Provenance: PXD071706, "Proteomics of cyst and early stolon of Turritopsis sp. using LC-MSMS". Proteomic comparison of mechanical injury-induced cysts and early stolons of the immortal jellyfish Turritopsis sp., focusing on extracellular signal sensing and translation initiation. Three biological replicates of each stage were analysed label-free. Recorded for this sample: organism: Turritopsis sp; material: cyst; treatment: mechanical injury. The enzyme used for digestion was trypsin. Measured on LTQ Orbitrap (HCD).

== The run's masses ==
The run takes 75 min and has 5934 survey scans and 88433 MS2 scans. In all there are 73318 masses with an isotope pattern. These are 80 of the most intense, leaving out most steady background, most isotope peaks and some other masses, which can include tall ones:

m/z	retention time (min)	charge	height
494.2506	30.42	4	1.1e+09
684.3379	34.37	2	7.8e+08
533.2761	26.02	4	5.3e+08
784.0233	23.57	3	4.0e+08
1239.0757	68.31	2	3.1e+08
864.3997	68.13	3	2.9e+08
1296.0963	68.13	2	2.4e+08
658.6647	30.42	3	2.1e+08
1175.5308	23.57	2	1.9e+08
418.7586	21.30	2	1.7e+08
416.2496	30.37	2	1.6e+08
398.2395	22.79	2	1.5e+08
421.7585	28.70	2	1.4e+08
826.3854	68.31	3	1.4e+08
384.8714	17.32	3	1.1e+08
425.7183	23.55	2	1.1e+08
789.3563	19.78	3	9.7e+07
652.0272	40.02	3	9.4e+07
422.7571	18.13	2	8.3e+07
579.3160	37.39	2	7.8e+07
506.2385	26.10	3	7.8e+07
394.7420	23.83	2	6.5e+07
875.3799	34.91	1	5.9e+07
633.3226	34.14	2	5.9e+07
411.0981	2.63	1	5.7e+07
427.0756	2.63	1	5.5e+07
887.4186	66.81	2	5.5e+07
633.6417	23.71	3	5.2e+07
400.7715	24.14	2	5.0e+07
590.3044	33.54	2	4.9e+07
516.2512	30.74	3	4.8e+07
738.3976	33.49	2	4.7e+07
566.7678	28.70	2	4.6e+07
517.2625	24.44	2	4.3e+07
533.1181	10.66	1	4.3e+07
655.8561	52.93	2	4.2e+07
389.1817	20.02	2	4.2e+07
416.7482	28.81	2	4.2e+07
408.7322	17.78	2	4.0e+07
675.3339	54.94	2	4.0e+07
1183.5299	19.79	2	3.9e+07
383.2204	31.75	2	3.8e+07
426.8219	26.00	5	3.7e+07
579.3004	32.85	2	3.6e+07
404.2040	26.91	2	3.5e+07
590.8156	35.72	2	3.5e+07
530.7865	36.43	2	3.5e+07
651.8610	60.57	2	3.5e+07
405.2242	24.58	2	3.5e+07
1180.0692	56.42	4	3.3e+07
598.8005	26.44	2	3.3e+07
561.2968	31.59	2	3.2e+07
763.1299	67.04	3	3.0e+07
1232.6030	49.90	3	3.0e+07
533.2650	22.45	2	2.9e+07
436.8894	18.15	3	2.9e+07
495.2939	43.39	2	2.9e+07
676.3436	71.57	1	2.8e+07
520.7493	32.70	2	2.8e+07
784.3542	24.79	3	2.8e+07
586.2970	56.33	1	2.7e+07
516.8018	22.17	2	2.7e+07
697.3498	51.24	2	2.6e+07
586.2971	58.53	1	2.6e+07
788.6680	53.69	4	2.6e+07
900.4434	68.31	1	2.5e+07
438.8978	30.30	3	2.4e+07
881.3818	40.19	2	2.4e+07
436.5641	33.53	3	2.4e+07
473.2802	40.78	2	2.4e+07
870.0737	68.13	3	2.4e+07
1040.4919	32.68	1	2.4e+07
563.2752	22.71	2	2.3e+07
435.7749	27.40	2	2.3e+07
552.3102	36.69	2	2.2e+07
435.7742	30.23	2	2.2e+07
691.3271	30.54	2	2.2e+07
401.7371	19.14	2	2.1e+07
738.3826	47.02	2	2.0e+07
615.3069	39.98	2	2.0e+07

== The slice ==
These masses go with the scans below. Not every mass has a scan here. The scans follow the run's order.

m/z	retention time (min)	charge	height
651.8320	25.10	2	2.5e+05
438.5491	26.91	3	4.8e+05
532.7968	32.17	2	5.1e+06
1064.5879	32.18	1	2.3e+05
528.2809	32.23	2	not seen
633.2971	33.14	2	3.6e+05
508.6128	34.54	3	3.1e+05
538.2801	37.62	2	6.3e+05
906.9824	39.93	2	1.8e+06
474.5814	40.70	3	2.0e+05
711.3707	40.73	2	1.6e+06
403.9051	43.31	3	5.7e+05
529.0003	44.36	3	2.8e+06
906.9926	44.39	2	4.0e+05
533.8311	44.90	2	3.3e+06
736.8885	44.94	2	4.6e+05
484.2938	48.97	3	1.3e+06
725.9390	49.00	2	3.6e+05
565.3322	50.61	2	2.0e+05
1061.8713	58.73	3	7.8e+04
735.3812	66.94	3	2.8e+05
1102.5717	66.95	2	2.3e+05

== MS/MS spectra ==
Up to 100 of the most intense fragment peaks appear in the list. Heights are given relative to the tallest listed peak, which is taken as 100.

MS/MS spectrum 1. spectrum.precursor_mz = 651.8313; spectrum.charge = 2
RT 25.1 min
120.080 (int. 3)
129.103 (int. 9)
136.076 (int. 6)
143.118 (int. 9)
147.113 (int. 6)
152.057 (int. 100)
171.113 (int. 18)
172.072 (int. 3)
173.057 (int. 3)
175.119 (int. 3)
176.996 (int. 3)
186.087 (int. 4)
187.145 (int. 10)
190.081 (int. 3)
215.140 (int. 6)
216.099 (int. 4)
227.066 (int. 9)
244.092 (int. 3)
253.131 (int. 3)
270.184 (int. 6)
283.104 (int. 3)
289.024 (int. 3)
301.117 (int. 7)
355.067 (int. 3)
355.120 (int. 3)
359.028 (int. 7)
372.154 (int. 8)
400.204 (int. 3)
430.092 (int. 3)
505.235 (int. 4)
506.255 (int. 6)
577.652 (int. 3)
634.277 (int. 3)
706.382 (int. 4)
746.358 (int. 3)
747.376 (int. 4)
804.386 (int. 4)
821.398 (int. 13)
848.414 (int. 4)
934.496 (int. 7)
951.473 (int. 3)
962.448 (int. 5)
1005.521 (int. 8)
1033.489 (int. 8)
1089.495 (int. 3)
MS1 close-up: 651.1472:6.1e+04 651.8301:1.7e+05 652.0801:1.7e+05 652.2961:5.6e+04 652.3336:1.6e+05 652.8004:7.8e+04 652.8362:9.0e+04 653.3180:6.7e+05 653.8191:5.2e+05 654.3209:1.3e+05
Likeliest peptide: VAVADTAAVDQDK (prob. 0.85) or none of these (prob. 0.15)
Peak labels: 129.103 -> y1-18 | 143.118 -> a2 | 147.113 -> y1 | 171.113 -> b2 | 270.184 -> b3 | 505.235 -> y4 | 746.358 -> y7 | 962.448 -> y9 | 1033.489 -> y10

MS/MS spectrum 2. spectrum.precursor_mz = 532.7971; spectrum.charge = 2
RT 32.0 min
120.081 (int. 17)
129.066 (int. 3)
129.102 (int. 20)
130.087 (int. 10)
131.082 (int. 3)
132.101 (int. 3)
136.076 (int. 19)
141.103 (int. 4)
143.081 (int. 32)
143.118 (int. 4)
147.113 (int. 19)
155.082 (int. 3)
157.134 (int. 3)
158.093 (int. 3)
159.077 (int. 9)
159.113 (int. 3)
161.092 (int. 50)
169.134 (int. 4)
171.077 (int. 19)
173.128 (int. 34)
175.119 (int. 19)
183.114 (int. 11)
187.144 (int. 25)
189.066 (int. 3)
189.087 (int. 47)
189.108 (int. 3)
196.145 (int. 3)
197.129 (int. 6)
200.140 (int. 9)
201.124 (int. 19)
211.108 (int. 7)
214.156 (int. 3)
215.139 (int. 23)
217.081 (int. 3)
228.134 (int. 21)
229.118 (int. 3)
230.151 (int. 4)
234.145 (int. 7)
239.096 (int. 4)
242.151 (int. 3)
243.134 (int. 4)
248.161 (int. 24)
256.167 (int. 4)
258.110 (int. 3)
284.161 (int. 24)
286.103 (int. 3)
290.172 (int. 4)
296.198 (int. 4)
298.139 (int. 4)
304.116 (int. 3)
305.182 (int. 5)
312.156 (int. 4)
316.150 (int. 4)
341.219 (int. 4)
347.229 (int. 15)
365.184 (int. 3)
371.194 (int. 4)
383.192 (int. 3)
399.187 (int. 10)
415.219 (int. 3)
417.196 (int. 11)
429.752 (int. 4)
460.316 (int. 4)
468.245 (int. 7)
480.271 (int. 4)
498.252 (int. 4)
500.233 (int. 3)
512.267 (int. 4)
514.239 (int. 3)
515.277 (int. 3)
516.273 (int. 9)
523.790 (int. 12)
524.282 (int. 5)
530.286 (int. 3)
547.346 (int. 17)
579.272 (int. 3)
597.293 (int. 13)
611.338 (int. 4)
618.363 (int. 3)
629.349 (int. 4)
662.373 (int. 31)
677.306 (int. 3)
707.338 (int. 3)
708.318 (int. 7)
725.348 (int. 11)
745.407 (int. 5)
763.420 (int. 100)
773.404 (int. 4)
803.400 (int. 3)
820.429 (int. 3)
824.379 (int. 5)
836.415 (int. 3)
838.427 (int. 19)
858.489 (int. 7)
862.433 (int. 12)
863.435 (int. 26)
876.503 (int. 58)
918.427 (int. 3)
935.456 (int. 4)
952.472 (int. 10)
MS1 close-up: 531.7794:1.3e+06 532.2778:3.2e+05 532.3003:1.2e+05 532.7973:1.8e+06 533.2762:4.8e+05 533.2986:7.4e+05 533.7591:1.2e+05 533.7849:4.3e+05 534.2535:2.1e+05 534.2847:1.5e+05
Likeliest peptide: STLTDSLVTK (prob. 0.99)
Peak labels: 129.102 -> y1-18 | 130.087 -> y1-17 | 147.113 -> y1 | 161.092 -> a2 | 171.077 -> b2-18 | 173.128 -> internal-SL-28 | 183.114 -> internal-SL-18 | 187.144 -> internal-TL-28 | 189.087 -> b2 | 197.129 -> internal-TL-18 | 201.124 -> internal-SL | 215.139 -> internal-TL | 217.081 -> internal-TD | 230.151 -> y2-18 | 248.161 -> y2 | 284.161 -> b3-18 | 286.103 -> internal-TDS-18 | 298.139 -> internal-DSL-18 | 304.116 -> internal-TDS | 316.150 -> internal-DSL | 347.229 -> y3 | 415.219 -> internal-DSLV | 417.196 -> internal-LTDS | 429.752 -> y8-18(2+) | 460.316 -> y4 | 480.271 -> y9-18(2+) | 500.233 -> b5-18 | 523.790 -> p-18(2+) | 524.282 -> p-17(2+) | 547.346 -> y5 | 662.373 -> y6 | 745.407 -> y7-18 | 763.420 -> y7 | 858.489 -> y8-18 | 876.503 -> y8

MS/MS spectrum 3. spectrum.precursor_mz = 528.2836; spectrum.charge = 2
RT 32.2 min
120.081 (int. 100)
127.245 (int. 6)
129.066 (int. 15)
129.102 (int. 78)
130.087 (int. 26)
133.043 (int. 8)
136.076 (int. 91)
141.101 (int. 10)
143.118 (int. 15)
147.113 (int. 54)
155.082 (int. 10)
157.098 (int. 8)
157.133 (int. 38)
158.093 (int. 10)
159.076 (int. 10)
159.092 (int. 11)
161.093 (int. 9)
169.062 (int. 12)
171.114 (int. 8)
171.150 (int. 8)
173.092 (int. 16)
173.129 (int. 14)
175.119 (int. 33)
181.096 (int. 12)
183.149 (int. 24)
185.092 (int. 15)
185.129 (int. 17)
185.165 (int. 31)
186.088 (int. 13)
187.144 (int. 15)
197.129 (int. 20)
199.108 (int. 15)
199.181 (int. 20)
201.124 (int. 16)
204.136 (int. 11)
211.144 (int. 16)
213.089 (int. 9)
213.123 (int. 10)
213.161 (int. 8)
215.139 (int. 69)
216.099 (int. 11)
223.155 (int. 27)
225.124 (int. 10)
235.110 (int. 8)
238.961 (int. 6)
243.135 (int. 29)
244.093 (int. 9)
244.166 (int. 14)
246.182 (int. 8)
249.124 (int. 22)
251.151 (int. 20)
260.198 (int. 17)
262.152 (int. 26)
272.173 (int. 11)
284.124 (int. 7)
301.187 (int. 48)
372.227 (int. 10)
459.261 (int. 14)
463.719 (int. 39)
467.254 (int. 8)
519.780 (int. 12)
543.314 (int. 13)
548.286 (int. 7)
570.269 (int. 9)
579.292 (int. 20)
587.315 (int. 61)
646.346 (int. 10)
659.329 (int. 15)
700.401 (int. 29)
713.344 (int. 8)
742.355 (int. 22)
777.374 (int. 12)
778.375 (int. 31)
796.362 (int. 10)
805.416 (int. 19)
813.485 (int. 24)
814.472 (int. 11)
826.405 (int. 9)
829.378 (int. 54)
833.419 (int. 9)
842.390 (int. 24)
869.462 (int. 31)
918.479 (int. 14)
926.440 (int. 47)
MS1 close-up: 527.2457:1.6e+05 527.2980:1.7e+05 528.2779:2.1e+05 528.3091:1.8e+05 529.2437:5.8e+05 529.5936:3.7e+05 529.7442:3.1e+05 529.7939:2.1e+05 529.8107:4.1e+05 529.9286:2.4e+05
Likeliest peptide: HLFDGPELK (prob. 0.99)
Peak labels: 120.081 -> imm(F) | 129.102 -> y1-18 | 130.087 -> y1-17 | 147.113 -> y1 | 223.155 -> a2 | 251.151 -> b2 | 260.198 -> y2 | 543.314 -> y5 | 570.269 -> b5 | 796.362 -> b7 | 805.416 -> y7

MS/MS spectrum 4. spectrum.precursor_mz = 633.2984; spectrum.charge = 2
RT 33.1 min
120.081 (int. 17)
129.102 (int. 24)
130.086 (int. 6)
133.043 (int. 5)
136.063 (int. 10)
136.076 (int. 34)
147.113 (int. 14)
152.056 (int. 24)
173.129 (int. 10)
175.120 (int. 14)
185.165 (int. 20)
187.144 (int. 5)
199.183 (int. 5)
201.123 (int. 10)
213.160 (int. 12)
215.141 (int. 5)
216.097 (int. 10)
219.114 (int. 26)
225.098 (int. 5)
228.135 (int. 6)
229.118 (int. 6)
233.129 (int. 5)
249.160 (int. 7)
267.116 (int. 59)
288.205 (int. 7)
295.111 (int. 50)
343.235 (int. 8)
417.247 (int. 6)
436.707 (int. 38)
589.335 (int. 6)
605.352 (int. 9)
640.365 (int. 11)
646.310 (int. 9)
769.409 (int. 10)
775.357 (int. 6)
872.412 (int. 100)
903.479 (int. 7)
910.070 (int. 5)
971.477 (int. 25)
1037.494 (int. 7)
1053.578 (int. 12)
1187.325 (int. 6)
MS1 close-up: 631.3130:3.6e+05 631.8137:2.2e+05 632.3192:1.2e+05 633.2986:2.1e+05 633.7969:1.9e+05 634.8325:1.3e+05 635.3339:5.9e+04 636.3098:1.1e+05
Likeliest peptide: YMVPENDEIR (prob. 0.99)
Peak labels: 136.076 -> imm(Y) | 175.120 -> y1 | 267.116 -> a2 | 288.205 -> y2 | 295.111 -> b2 | 417.247 -> y3 | 436.707 -> y7(2+) | 646.310 -> y5 | 775.357 -> y6 | 872.412 -> y7 | 971.477 -> y8

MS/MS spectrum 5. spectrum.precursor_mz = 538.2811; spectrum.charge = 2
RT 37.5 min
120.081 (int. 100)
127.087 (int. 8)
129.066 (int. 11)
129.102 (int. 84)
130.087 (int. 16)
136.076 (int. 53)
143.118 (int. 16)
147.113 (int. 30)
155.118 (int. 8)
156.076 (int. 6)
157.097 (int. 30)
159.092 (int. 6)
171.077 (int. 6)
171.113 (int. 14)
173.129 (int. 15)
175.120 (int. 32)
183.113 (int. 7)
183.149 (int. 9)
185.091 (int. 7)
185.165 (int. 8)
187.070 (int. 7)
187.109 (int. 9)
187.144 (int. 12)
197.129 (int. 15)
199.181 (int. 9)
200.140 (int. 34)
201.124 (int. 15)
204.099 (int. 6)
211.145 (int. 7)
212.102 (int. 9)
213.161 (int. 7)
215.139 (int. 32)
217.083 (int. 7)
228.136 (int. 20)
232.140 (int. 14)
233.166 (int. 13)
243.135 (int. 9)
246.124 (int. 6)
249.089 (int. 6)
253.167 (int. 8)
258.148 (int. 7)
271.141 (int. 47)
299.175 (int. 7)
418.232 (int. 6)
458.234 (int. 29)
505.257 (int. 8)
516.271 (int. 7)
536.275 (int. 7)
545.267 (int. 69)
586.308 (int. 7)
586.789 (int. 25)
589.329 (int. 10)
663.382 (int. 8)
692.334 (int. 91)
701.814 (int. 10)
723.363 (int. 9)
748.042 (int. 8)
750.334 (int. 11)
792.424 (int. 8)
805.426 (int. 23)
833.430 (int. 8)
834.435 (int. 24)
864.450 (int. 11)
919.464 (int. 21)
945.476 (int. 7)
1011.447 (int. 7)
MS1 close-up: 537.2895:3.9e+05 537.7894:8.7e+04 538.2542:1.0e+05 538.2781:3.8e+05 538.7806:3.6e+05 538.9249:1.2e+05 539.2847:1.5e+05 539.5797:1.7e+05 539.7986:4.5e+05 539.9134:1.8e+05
Likeliest peptide: GVNLFSPEGR (prob. 0.99)
Peak labels: 120.081 -> imm(F) | 129.102 -> a2 | 157.097 -> b2 | 175.120 -> y1 | 185.091 -> internal-SP | 187.070 -> internal-EG | 200.140 -> internal-NL-28 | 228.136 -> internal-NL | 232.140 -> y2 | 271.141 -> b3 | 458.234 -> y4 | 545.267 -> y5 | 692.334 -> y6 | 805.426 -> y7 | 919.464 -> y8

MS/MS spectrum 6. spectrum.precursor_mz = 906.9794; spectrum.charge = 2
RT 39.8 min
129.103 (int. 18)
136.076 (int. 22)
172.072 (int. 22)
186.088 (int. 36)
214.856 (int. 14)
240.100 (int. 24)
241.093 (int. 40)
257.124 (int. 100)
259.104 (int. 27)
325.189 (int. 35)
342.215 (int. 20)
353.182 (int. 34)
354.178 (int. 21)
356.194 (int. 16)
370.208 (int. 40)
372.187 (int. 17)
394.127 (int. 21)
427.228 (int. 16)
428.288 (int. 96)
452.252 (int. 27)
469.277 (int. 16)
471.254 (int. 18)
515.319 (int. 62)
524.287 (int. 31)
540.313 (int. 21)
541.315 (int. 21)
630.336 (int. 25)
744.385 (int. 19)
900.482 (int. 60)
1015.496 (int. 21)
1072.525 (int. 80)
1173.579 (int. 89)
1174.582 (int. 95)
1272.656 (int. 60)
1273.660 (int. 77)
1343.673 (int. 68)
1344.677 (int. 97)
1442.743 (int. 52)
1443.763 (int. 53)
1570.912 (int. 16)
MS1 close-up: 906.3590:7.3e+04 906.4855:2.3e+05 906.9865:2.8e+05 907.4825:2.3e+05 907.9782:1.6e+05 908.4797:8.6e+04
Likeliest peptide: none found

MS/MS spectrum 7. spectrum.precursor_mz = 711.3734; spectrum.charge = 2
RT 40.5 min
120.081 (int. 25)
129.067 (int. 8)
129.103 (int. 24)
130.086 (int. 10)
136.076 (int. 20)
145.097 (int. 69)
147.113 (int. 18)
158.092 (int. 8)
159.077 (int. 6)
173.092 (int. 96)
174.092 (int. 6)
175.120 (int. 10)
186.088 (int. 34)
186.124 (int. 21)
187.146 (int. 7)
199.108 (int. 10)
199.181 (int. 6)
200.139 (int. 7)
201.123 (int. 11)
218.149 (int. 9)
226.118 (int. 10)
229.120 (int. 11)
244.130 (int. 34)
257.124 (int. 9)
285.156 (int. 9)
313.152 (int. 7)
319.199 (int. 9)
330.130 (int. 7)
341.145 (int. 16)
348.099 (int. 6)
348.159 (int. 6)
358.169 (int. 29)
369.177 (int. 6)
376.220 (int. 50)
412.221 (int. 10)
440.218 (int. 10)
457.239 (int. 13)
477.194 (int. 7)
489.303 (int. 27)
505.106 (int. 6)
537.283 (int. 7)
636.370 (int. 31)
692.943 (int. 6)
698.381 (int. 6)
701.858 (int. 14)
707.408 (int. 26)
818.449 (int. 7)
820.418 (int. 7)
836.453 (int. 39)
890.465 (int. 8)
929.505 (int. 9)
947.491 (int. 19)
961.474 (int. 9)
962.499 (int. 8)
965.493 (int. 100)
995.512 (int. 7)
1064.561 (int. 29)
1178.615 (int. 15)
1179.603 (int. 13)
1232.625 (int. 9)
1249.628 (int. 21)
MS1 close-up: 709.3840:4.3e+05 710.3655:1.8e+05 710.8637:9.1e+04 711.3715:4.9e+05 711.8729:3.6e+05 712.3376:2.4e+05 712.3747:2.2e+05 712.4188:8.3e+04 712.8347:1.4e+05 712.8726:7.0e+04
Likeliest peptide: TAANVEEAFIGTAK (prob. 0.99)
Peak labels: 120.081 -> imm(F) | 129.103 -> y1-18 | 130.086 -> y1-17 | 145.097 -> a2 | 147.113 -> y1 | 158.092 -> internal-AN-28 | 159.077 -> internal-GT | 173.092 -> b2 | 186.088 -> internal-AN | 200.139 -> y2-18 | 201.123 -> y2-17 | 218.149 -> y2 | 226.118 -> b3-18 | 229.120 -> internal-VE | 244.130 -> b3 | 257.124 -> internal-AAN | 285.156 -> internal-ANV | 319.199 -> y3 | 330.130 -> internal-EEA | 341.145 -> b4-17 | 358.169 -> b4 | 376.220 -> y4 | 440.218 -> b5-17 | 457.239 -> b5 | 477.194 -> internal-EEAF | 489.303 -> y5 | 636.370 -> y6 | 707.408 -> y7 | 818.449 -> y8-18 | 836.453 -> y8 | 947.491 -> y9-18 | 965.493 -> y9 | 1064.561 -> y10 | 1178.615 -> y11 | 1232.625 -> y12-17 | 1249.628 -> y12

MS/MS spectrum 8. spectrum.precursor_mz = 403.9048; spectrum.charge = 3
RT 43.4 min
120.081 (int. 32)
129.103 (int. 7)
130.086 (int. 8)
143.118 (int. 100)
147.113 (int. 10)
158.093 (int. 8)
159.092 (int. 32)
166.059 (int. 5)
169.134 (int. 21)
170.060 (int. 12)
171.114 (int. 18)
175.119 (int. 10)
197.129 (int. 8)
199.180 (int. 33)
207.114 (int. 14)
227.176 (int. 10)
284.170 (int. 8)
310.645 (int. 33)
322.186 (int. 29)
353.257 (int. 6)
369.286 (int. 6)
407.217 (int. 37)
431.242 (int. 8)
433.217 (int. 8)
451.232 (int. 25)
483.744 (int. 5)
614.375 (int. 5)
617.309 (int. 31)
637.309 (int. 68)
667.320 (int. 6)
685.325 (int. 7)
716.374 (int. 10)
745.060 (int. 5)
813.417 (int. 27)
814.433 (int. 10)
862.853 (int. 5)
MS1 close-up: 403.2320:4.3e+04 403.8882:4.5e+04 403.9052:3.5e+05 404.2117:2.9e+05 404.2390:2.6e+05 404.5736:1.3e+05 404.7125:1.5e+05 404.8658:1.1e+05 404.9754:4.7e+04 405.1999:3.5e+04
Likeliest peptide: LLGIPVGEFHK (prob. 0.99)
Peak labels: 120.081 -> imm(F) | 129.103 -> y1-18 | 130.086 -> y1-17 | 147.113 -> y1 | 199.180 -> a2 | 227.176 -> b2 | 284.170 -> y2 | 407.217 -> y7(2+) | 431.242 -> y3 | 617.309 -> y5 | 667.320 -> internal-PVGEFH | 716.374 -> y6 | 813.417 -> y7

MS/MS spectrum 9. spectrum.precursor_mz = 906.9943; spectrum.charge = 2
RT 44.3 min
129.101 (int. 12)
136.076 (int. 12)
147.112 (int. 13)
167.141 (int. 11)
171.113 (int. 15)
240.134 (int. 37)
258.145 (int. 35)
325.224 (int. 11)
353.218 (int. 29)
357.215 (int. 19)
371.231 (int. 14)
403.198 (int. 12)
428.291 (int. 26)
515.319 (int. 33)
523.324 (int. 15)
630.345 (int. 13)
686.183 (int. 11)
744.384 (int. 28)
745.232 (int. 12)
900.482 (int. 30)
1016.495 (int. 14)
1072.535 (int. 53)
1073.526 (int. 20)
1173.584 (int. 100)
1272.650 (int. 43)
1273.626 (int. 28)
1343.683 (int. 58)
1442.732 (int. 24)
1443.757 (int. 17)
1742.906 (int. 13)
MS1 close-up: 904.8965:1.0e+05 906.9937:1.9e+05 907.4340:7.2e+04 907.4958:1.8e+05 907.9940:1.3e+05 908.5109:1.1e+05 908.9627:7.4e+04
Likeliest peptide: LGSIVAVTGDGVNDSPALK (prob. 0.99)
Peak labels: 129.101 -> y1-18 | 147.112 -> y1 | 171.113 -> b2 | 240.134 -> b3-18 | 258.145 -> b3 | 353.218 -> b4-18 | 357.215 -> internal-GSIV | 371.231 -> b4 | 428.291 -> y4 | 515.319 -> y5 | 523.324 -> b6-18 | 630.345 -> y6 | 744.384 -> y7 | 900.482 -> y9 | 1072.535 -> y11 | 1173.584 -> y12 | 1272.650 -> y13 | 1343.683 -> y14 | 1442.732 -> y15

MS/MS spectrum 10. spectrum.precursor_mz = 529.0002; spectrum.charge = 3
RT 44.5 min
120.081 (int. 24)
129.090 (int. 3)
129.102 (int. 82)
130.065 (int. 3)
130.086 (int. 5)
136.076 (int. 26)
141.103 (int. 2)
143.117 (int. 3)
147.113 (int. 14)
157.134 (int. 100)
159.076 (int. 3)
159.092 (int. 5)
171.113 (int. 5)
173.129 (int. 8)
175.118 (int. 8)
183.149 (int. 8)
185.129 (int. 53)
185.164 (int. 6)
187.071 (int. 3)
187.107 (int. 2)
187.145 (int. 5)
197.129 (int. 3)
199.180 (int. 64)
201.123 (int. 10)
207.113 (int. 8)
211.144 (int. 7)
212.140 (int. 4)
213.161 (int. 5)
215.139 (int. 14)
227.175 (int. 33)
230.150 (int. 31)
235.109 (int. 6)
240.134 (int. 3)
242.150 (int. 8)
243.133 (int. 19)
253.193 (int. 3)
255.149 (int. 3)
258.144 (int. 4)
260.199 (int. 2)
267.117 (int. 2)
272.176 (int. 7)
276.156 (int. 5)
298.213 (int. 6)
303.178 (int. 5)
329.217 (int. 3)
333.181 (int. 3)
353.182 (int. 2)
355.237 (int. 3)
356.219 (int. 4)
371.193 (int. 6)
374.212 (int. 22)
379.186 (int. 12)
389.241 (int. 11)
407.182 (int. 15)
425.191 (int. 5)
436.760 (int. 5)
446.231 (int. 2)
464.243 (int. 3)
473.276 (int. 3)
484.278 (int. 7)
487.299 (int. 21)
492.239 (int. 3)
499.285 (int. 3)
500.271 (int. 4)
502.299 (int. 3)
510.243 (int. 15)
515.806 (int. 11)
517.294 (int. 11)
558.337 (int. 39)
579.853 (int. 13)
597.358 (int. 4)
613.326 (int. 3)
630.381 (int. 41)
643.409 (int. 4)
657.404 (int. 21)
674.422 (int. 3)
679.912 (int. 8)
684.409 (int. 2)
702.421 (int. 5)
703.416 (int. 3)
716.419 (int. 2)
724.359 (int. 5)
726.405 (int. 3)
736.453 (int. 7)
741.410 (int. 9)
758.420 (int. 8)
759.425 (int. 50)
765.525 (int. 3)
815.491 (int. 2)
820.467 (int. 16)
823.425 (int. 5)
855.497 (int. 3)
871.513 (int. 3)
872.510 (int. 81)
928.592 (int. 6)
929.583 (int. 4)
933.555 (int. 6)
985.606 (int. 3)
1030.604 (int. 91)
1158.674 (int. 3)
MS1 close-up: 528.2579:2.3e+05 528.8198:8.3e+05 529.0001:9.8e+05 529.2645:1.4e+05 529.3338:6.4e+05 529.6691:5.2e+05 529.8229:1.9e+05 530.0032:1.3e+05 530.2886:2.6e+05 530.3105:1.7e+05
Likeliest peptide: ILVTKPLYVALAQR (prob. 0.99)
Peak labels: 136.076 -> imm(Y) | 175.118 -> y1 | 199.180 -> a2 | 227.175 -> b2 | 303.178 -> y2 | 329.217 -> internal-VTK | 355.237 -> internal-VALA | 374.212 -> y3 | 473.276 -> internal-PLYV | 487.299 -> y4 | 502.299 -> internal-KPLY | 515.806 -> y9(2+) | 558.337 -> y5 | 579.853 -> y10(2+) | 630.381 -> y11(2+) | 657.404 -> y6 | 679.912 -> y12(2+) | 736.453 -> y13(2+) | 765.525 -> b7 | 820.467 -> y7 | 928.592 -> b8 | 933.555 -> y8 | 1030.604 -> y9

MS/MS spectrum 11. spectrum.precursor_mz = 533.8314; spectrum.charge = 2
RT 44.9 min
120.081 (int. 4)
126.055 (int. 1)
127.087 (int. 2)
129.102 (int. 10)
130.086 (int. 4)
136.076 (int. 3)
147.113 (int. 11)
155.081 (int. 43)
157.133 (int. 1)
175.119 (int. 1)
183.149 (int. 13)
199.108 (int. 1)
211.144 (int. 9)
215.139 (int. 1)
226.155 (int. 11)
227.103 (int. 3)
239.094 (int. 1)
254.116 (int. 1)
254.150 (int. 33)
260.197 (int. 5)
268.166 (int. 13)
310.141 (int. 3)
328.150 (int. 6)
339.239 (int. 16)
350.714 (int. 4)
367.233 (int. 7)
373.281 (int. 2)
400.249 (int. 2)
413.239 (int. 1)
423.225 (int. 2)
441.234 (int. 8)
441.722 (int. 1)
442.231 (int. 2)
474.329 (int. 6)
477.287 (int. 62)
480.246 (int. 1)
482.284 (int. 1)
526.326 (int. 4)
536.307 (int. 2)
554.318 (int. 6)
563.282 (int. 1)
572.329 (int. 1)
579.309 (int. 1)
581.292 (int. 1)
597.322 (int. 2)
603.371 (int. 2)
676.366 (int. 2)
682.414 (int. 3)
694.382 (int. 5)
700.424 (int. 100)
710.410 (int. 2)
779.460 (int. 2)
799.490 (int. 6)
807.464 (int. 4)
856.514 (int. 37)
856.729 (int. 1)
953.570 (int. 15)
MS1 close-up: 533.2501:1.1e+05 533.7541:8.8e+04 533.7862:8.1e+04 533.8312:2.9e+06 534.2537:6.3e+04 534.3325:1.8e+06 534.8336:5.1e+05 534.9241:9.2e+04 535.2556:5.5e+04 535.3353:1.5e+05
Likeliest peptide: LPGVPETILK (prob. 0.99)
Peak labels: 127.087 -> internal-PG-28 | 129.102 -> y1-18 | 130.086 -> y1-17 | 147.113 -> y1 | 155.081 -> internal-PG | 183.149 -> a2 | 199.108 -> internal-PE-28 | 211.144 -> b2 | 215.139 -> internal-TI | 227.103 -> internal-PE | 254.150 -> internal-PGV | 260.197 -> y2 | 268.166 -> b3 | 310.141 -> internal-PET-18 | 328.150 -> internal-PET | 339.239 -> a4 | 350.714 -> y6(2+) | 367.233 -> b4 | 373.281 -> y3 | 400.249 -> y7(2+) | 441.234 -> internal-PETI | 474.329 -> y4 | 477.287 -> y9(2+) | 480.246 -> internal-PGVPE | 554.318 -> internal-PETIL | 581.292 -> internal-PGVPET | 603.371 -> y5 | 676.366 -> b7-18 | 682.414 -> y6-18 | 694.382 -> b7 | 700.424 -> y6 | 799.490 -> y7 | 807.464 -> b8 | 856.514 -> y8 | 953.570 -> y9

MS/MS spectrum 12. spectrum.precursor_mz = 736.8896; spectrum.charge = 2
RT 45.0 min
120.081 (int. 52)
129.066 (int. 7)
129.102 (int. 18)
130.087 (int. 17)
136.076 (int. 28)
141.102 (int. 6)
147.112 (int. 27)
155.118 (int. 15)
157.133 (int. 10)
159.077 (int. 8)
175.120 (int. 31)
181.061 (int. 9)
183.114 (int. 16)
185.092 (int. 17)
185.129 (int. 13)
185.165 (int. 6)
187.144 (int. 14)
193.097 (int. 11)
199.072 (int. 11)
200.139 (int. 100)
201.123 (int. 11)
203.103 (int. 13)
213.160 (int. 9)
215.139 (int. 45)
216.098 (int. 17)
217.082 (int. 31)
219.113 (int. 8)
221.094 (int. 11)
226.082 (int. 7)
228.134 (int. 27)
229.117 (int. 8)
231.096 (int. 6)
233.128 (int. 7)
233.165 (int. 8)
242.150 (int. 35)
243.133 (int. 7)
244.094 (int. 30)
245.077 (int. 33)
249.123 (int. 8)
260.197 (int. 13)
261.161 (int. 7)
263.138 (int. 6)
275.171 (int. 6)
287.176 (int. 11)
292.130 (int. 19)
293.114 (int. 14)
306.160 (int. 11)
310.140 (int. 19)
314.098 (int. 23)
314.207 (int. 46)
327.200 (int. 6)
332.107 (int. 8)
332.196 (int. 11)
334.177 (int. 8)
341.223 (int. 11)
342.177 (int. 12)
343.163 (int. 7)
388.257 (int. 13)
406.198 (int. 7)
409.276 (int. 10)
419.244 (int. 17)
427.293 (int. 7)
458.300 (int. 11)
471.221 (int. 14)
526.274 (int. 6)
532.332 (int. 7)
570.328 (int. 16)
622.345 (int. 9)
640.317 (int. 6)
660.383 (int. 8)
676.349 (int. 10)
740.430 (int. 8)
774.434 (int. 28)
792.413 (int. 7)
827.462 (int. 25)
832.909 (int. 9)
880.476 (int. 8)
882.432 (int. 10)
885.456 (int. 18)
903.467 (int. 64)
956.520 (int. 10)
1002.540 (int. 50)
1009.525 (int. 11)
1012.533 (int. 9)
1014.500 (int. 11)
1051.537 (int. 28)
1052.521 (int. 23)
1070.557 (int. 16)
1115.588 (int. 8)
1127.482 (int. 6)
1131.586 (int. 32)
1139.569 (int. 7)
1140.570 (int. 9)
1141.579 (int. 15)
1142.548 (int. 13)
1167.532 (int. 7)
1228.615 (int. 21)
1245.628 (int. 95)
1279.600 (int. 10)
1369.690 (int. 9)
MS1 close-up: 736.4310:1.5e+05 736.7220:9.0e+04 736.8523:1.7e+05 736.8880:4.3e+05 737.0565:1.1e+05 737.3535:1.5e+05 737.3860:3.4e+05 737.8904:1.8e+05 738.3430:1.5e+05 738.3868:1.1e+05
Likeliest peptide: NINEVENQILMR (prob. 0.90)
Peak labels: 175.120 -> y1 | 200.139 -> a2 | 228.134 -> b2 | 306.160 -> y2 | 342.177 -> b3 | 343.163 -> internal-NEV | 419.244 -> y3 | 471.221 -> b4 | 532.332 -> y4 | 660.383 -> y5 | 774.434 -> y6 | 885.456 -> y7-18 | 903.467 -> y7 | 1002.540 -> y8 | 1131.586 -> y9 | 1228.615 -> y10-17 | 1245.628 -> y10

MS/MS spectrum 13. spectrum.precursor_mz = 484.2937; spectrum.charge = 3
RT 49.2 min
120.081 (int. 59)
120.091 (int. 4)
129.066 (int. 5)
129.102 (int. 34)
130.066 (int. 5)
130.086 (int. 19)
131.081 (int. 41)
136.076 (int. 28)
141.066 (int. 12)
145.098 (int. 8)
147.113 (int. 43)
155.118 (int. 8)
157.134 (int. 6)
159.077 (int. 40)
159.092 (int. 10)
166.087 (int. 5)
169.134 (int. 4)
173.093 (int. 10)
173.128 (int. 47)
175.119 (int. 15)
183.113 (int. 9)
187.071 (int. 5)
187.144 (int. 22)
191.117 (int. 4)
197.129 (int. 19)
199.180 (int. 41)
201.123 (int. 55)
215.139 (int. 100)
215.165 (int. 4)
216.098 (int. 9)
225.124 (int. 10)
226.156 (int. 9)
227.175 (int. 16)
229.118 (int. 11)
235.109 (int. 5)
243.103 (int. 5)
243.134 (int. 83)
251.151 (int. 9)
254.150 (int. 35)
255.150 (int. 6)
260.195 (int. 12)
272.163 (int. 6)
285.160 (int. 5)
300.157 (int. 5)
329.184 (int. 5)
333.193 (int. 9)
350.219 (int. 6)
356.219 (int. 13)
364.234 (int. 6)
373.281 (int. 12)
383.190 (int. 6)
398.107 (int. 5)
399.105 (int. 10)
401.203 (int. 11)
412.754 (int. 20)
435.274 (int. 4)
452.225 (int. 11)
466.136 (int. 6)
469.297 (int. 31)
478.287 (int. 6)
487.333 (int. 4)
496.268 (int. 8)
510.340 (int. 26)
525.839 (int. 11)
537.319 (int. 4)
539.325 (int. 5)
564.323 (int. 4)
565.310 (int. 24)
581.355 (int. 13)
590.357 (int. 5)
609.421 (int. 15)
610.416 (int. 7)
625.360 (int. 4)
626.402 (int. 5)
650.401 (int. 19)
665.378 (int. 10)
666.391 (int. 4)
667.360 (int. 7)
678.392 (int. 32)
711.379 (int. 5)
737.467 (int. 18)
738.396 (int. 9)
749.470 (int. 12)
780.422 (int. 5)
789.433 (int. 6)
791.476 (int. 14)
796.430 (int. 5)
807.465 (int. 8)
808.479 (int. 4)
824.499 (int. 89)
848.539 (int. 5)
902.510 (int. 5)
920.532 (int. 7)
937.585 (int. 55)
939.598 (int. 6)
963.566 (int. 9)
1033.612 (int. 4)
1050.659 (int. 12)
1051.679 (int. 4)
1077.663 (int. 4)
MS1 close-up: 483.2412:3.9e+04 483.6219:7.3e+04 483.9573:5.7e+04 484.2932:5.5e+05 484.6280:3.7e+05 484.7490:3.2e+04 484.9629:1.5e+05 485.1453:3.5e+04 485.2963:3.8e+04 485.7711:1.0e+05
Likeliest peptide: TVTAIDVVYALKR picked at isotope +2 (prob. 0.85) or none of these (prob. 0.15)
Peak labels: 136.076 -> imm(Y) | 173.128 -> a2 | 175.119 -> y1 | 183.113 -> b2-18 | 201.123 -> b2 | 487.333 -> y4 | 650.401 -> y5 | 749.470 -> y6 | 848.539 -> y7 | 963.566 -> y8

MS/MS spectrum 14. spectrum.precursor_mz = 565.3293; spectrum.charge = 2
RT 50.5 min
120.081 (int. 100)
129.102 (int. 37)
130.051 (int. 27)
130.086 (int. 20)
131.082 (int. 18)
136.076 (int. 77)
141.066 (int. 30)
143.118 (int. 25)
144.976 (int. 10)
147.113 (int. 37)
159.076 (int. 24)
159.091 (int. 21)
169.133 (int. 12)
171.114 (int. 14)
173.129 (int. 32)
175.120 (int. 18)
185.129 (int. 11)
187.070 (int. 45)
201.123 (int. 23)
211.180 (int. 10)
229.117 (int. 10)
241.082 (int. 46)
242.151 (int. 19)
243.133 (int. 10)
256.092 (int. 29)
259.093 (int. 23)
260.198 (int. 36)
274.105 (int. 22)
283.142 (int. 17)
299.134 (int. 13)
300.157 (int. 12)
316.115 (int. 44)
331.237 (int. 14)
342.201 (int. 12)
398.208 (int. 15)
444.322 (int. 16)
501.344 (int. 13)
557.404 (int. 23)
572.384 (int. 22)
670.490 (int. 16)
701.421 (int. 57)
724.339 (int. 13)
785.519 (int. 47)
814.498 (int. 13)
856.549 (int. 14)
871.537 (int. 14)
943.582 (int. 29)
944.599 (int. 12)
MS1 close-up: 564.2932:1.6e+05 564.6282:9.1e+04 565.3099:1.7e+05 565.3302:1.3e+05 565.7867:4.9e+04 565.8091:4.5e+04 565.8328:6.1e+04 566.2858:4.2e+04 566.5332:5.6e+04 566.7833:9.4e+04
Likeliest peptide: ADSADLLLALK (prob. 0.99)
Peak labels: 129.102 -> y1-18 | 130.086 -> y1-17 | 147.113 -> y1 | 159.076 -> a2 | 187.070 -> b2 | 256.092 -> b3-18 | 260.198 -> y2 | 274.105 -> b3 | 300.157 -> internal-ADL | 331.237 -> y3 | 342.201 -> internal-DLL | 444.322 -> y4 | 557.404 -> y5 | 670.490 -> y6 | 785.519 -> y7 | 856.549 -> y8 | 943.582 -> y9

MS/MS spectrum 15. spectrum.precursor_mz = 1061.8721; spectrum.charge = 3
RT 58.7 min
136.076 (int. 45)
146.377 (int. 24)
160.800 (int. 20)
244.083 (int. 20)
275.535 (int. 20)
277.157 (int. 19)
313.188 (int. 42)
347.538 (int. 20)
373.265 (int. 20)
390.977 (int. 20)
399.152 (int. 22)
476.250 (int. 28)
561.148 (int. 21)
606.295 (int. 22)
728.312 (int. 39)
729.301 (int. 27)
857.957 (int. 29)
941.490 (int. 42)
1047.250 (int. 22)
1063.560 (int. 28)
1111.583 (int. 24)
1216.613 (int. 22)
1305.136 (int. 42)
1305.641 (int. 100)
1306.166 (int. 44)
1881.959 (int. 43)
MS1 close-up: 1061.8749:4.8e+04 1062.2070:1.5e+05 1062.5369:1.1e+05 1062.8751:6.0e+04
Likeliest peptide: QAIYVPADDLTDPAPATTFAHLDANTVLSR (prob. 0.60) or none of these (prob. 0.40)
Peak labels: 136.076 -> imm(Y) | 313.188 -> b3 | 399.152 -> internal-PADD | 476.250 -> b4 | 941.490 -> y18(2+) | 1305.136 -> b25(2+) | 1305.641 -> b25(2+)+i | 1881.959 -> y18

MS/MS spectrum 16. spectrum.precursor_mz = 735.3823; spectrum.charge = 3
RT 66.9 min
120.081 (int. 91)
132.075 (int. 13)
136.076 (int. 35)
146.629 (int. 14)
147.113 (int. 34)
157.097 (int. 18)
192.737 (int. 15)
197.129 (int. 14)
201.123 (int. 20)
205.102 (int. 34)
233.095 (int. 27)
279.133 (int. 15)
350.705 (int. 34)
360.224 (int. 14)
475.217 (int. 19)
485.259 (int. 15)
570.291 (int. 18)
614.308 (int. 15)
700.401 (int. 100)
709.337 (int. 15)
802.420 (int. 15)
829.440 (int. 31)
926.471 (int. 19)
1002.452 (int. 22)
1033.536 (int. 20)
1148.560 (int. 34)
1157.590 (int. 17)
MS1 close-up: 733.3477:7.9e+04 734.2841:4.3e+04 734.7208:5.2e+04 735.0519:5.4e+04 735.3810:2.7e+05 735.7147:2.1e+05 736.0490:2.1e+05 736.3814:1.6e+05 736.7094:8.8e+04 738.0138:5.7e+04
Likeliest peptide: TMLELLNQLDGFEPTQNIK (prob. 0.90)
Peak labels: 120.081 -> imm(F) | 147.113 -> y1 | 205.102 -> a2 | 233.095 -> b2 | 350.705 -> y6(2+) | 475.217 -> b4 | 570.291 -> b5-18 | 700.401 -> y6 | 829.440 -> y7 | 926.471 -> b8-17 | 1033.536 -> y9 | 1148.560 -> y10

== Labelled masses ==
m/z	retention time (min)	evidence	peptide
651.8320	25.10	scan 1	VAVADTAAVDQDK
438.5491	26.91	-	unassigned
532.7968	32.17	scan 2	STLTDSLVTK
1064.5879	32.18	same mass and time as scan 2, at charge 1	STLTDSLVTK
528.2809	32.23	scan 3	HLFDGPELK
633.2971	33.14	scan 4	YMVPENDEIR
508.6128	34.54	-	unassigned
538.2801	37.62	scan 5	GVNLFSPEGR
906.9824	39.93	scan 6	unassigned
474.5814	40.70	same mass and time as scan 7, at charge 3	TAANVEEAFIGTAK
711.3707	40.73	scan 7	TAANVEEAFIGTAK
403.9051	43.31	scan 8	LLGIPVGEFHK
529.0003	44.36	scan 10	ILVTKPLYVALAQR
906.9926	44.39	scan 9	LGSIVAVTGDGVNDSPALK
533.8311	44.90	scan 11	LPGVPETILK
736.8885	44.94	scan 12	NINEVENQILMR
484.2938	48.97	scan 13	TVTAIDVVYALKR picked at isotope +2
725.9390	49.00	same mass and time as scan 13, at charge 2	TVTAIDVVYALKR picked at isotope +2
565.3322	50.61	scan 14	ADSADLLLALK
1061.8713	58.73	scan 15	QAIYVPADDLTDPAPATTFAHLDANTVLSR (uncertain)
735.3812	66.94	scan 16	TMLELLNQLDGFEPTQNIK
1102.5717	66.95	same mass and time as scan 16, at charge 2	TMLELLNQLDGFEPTQNIK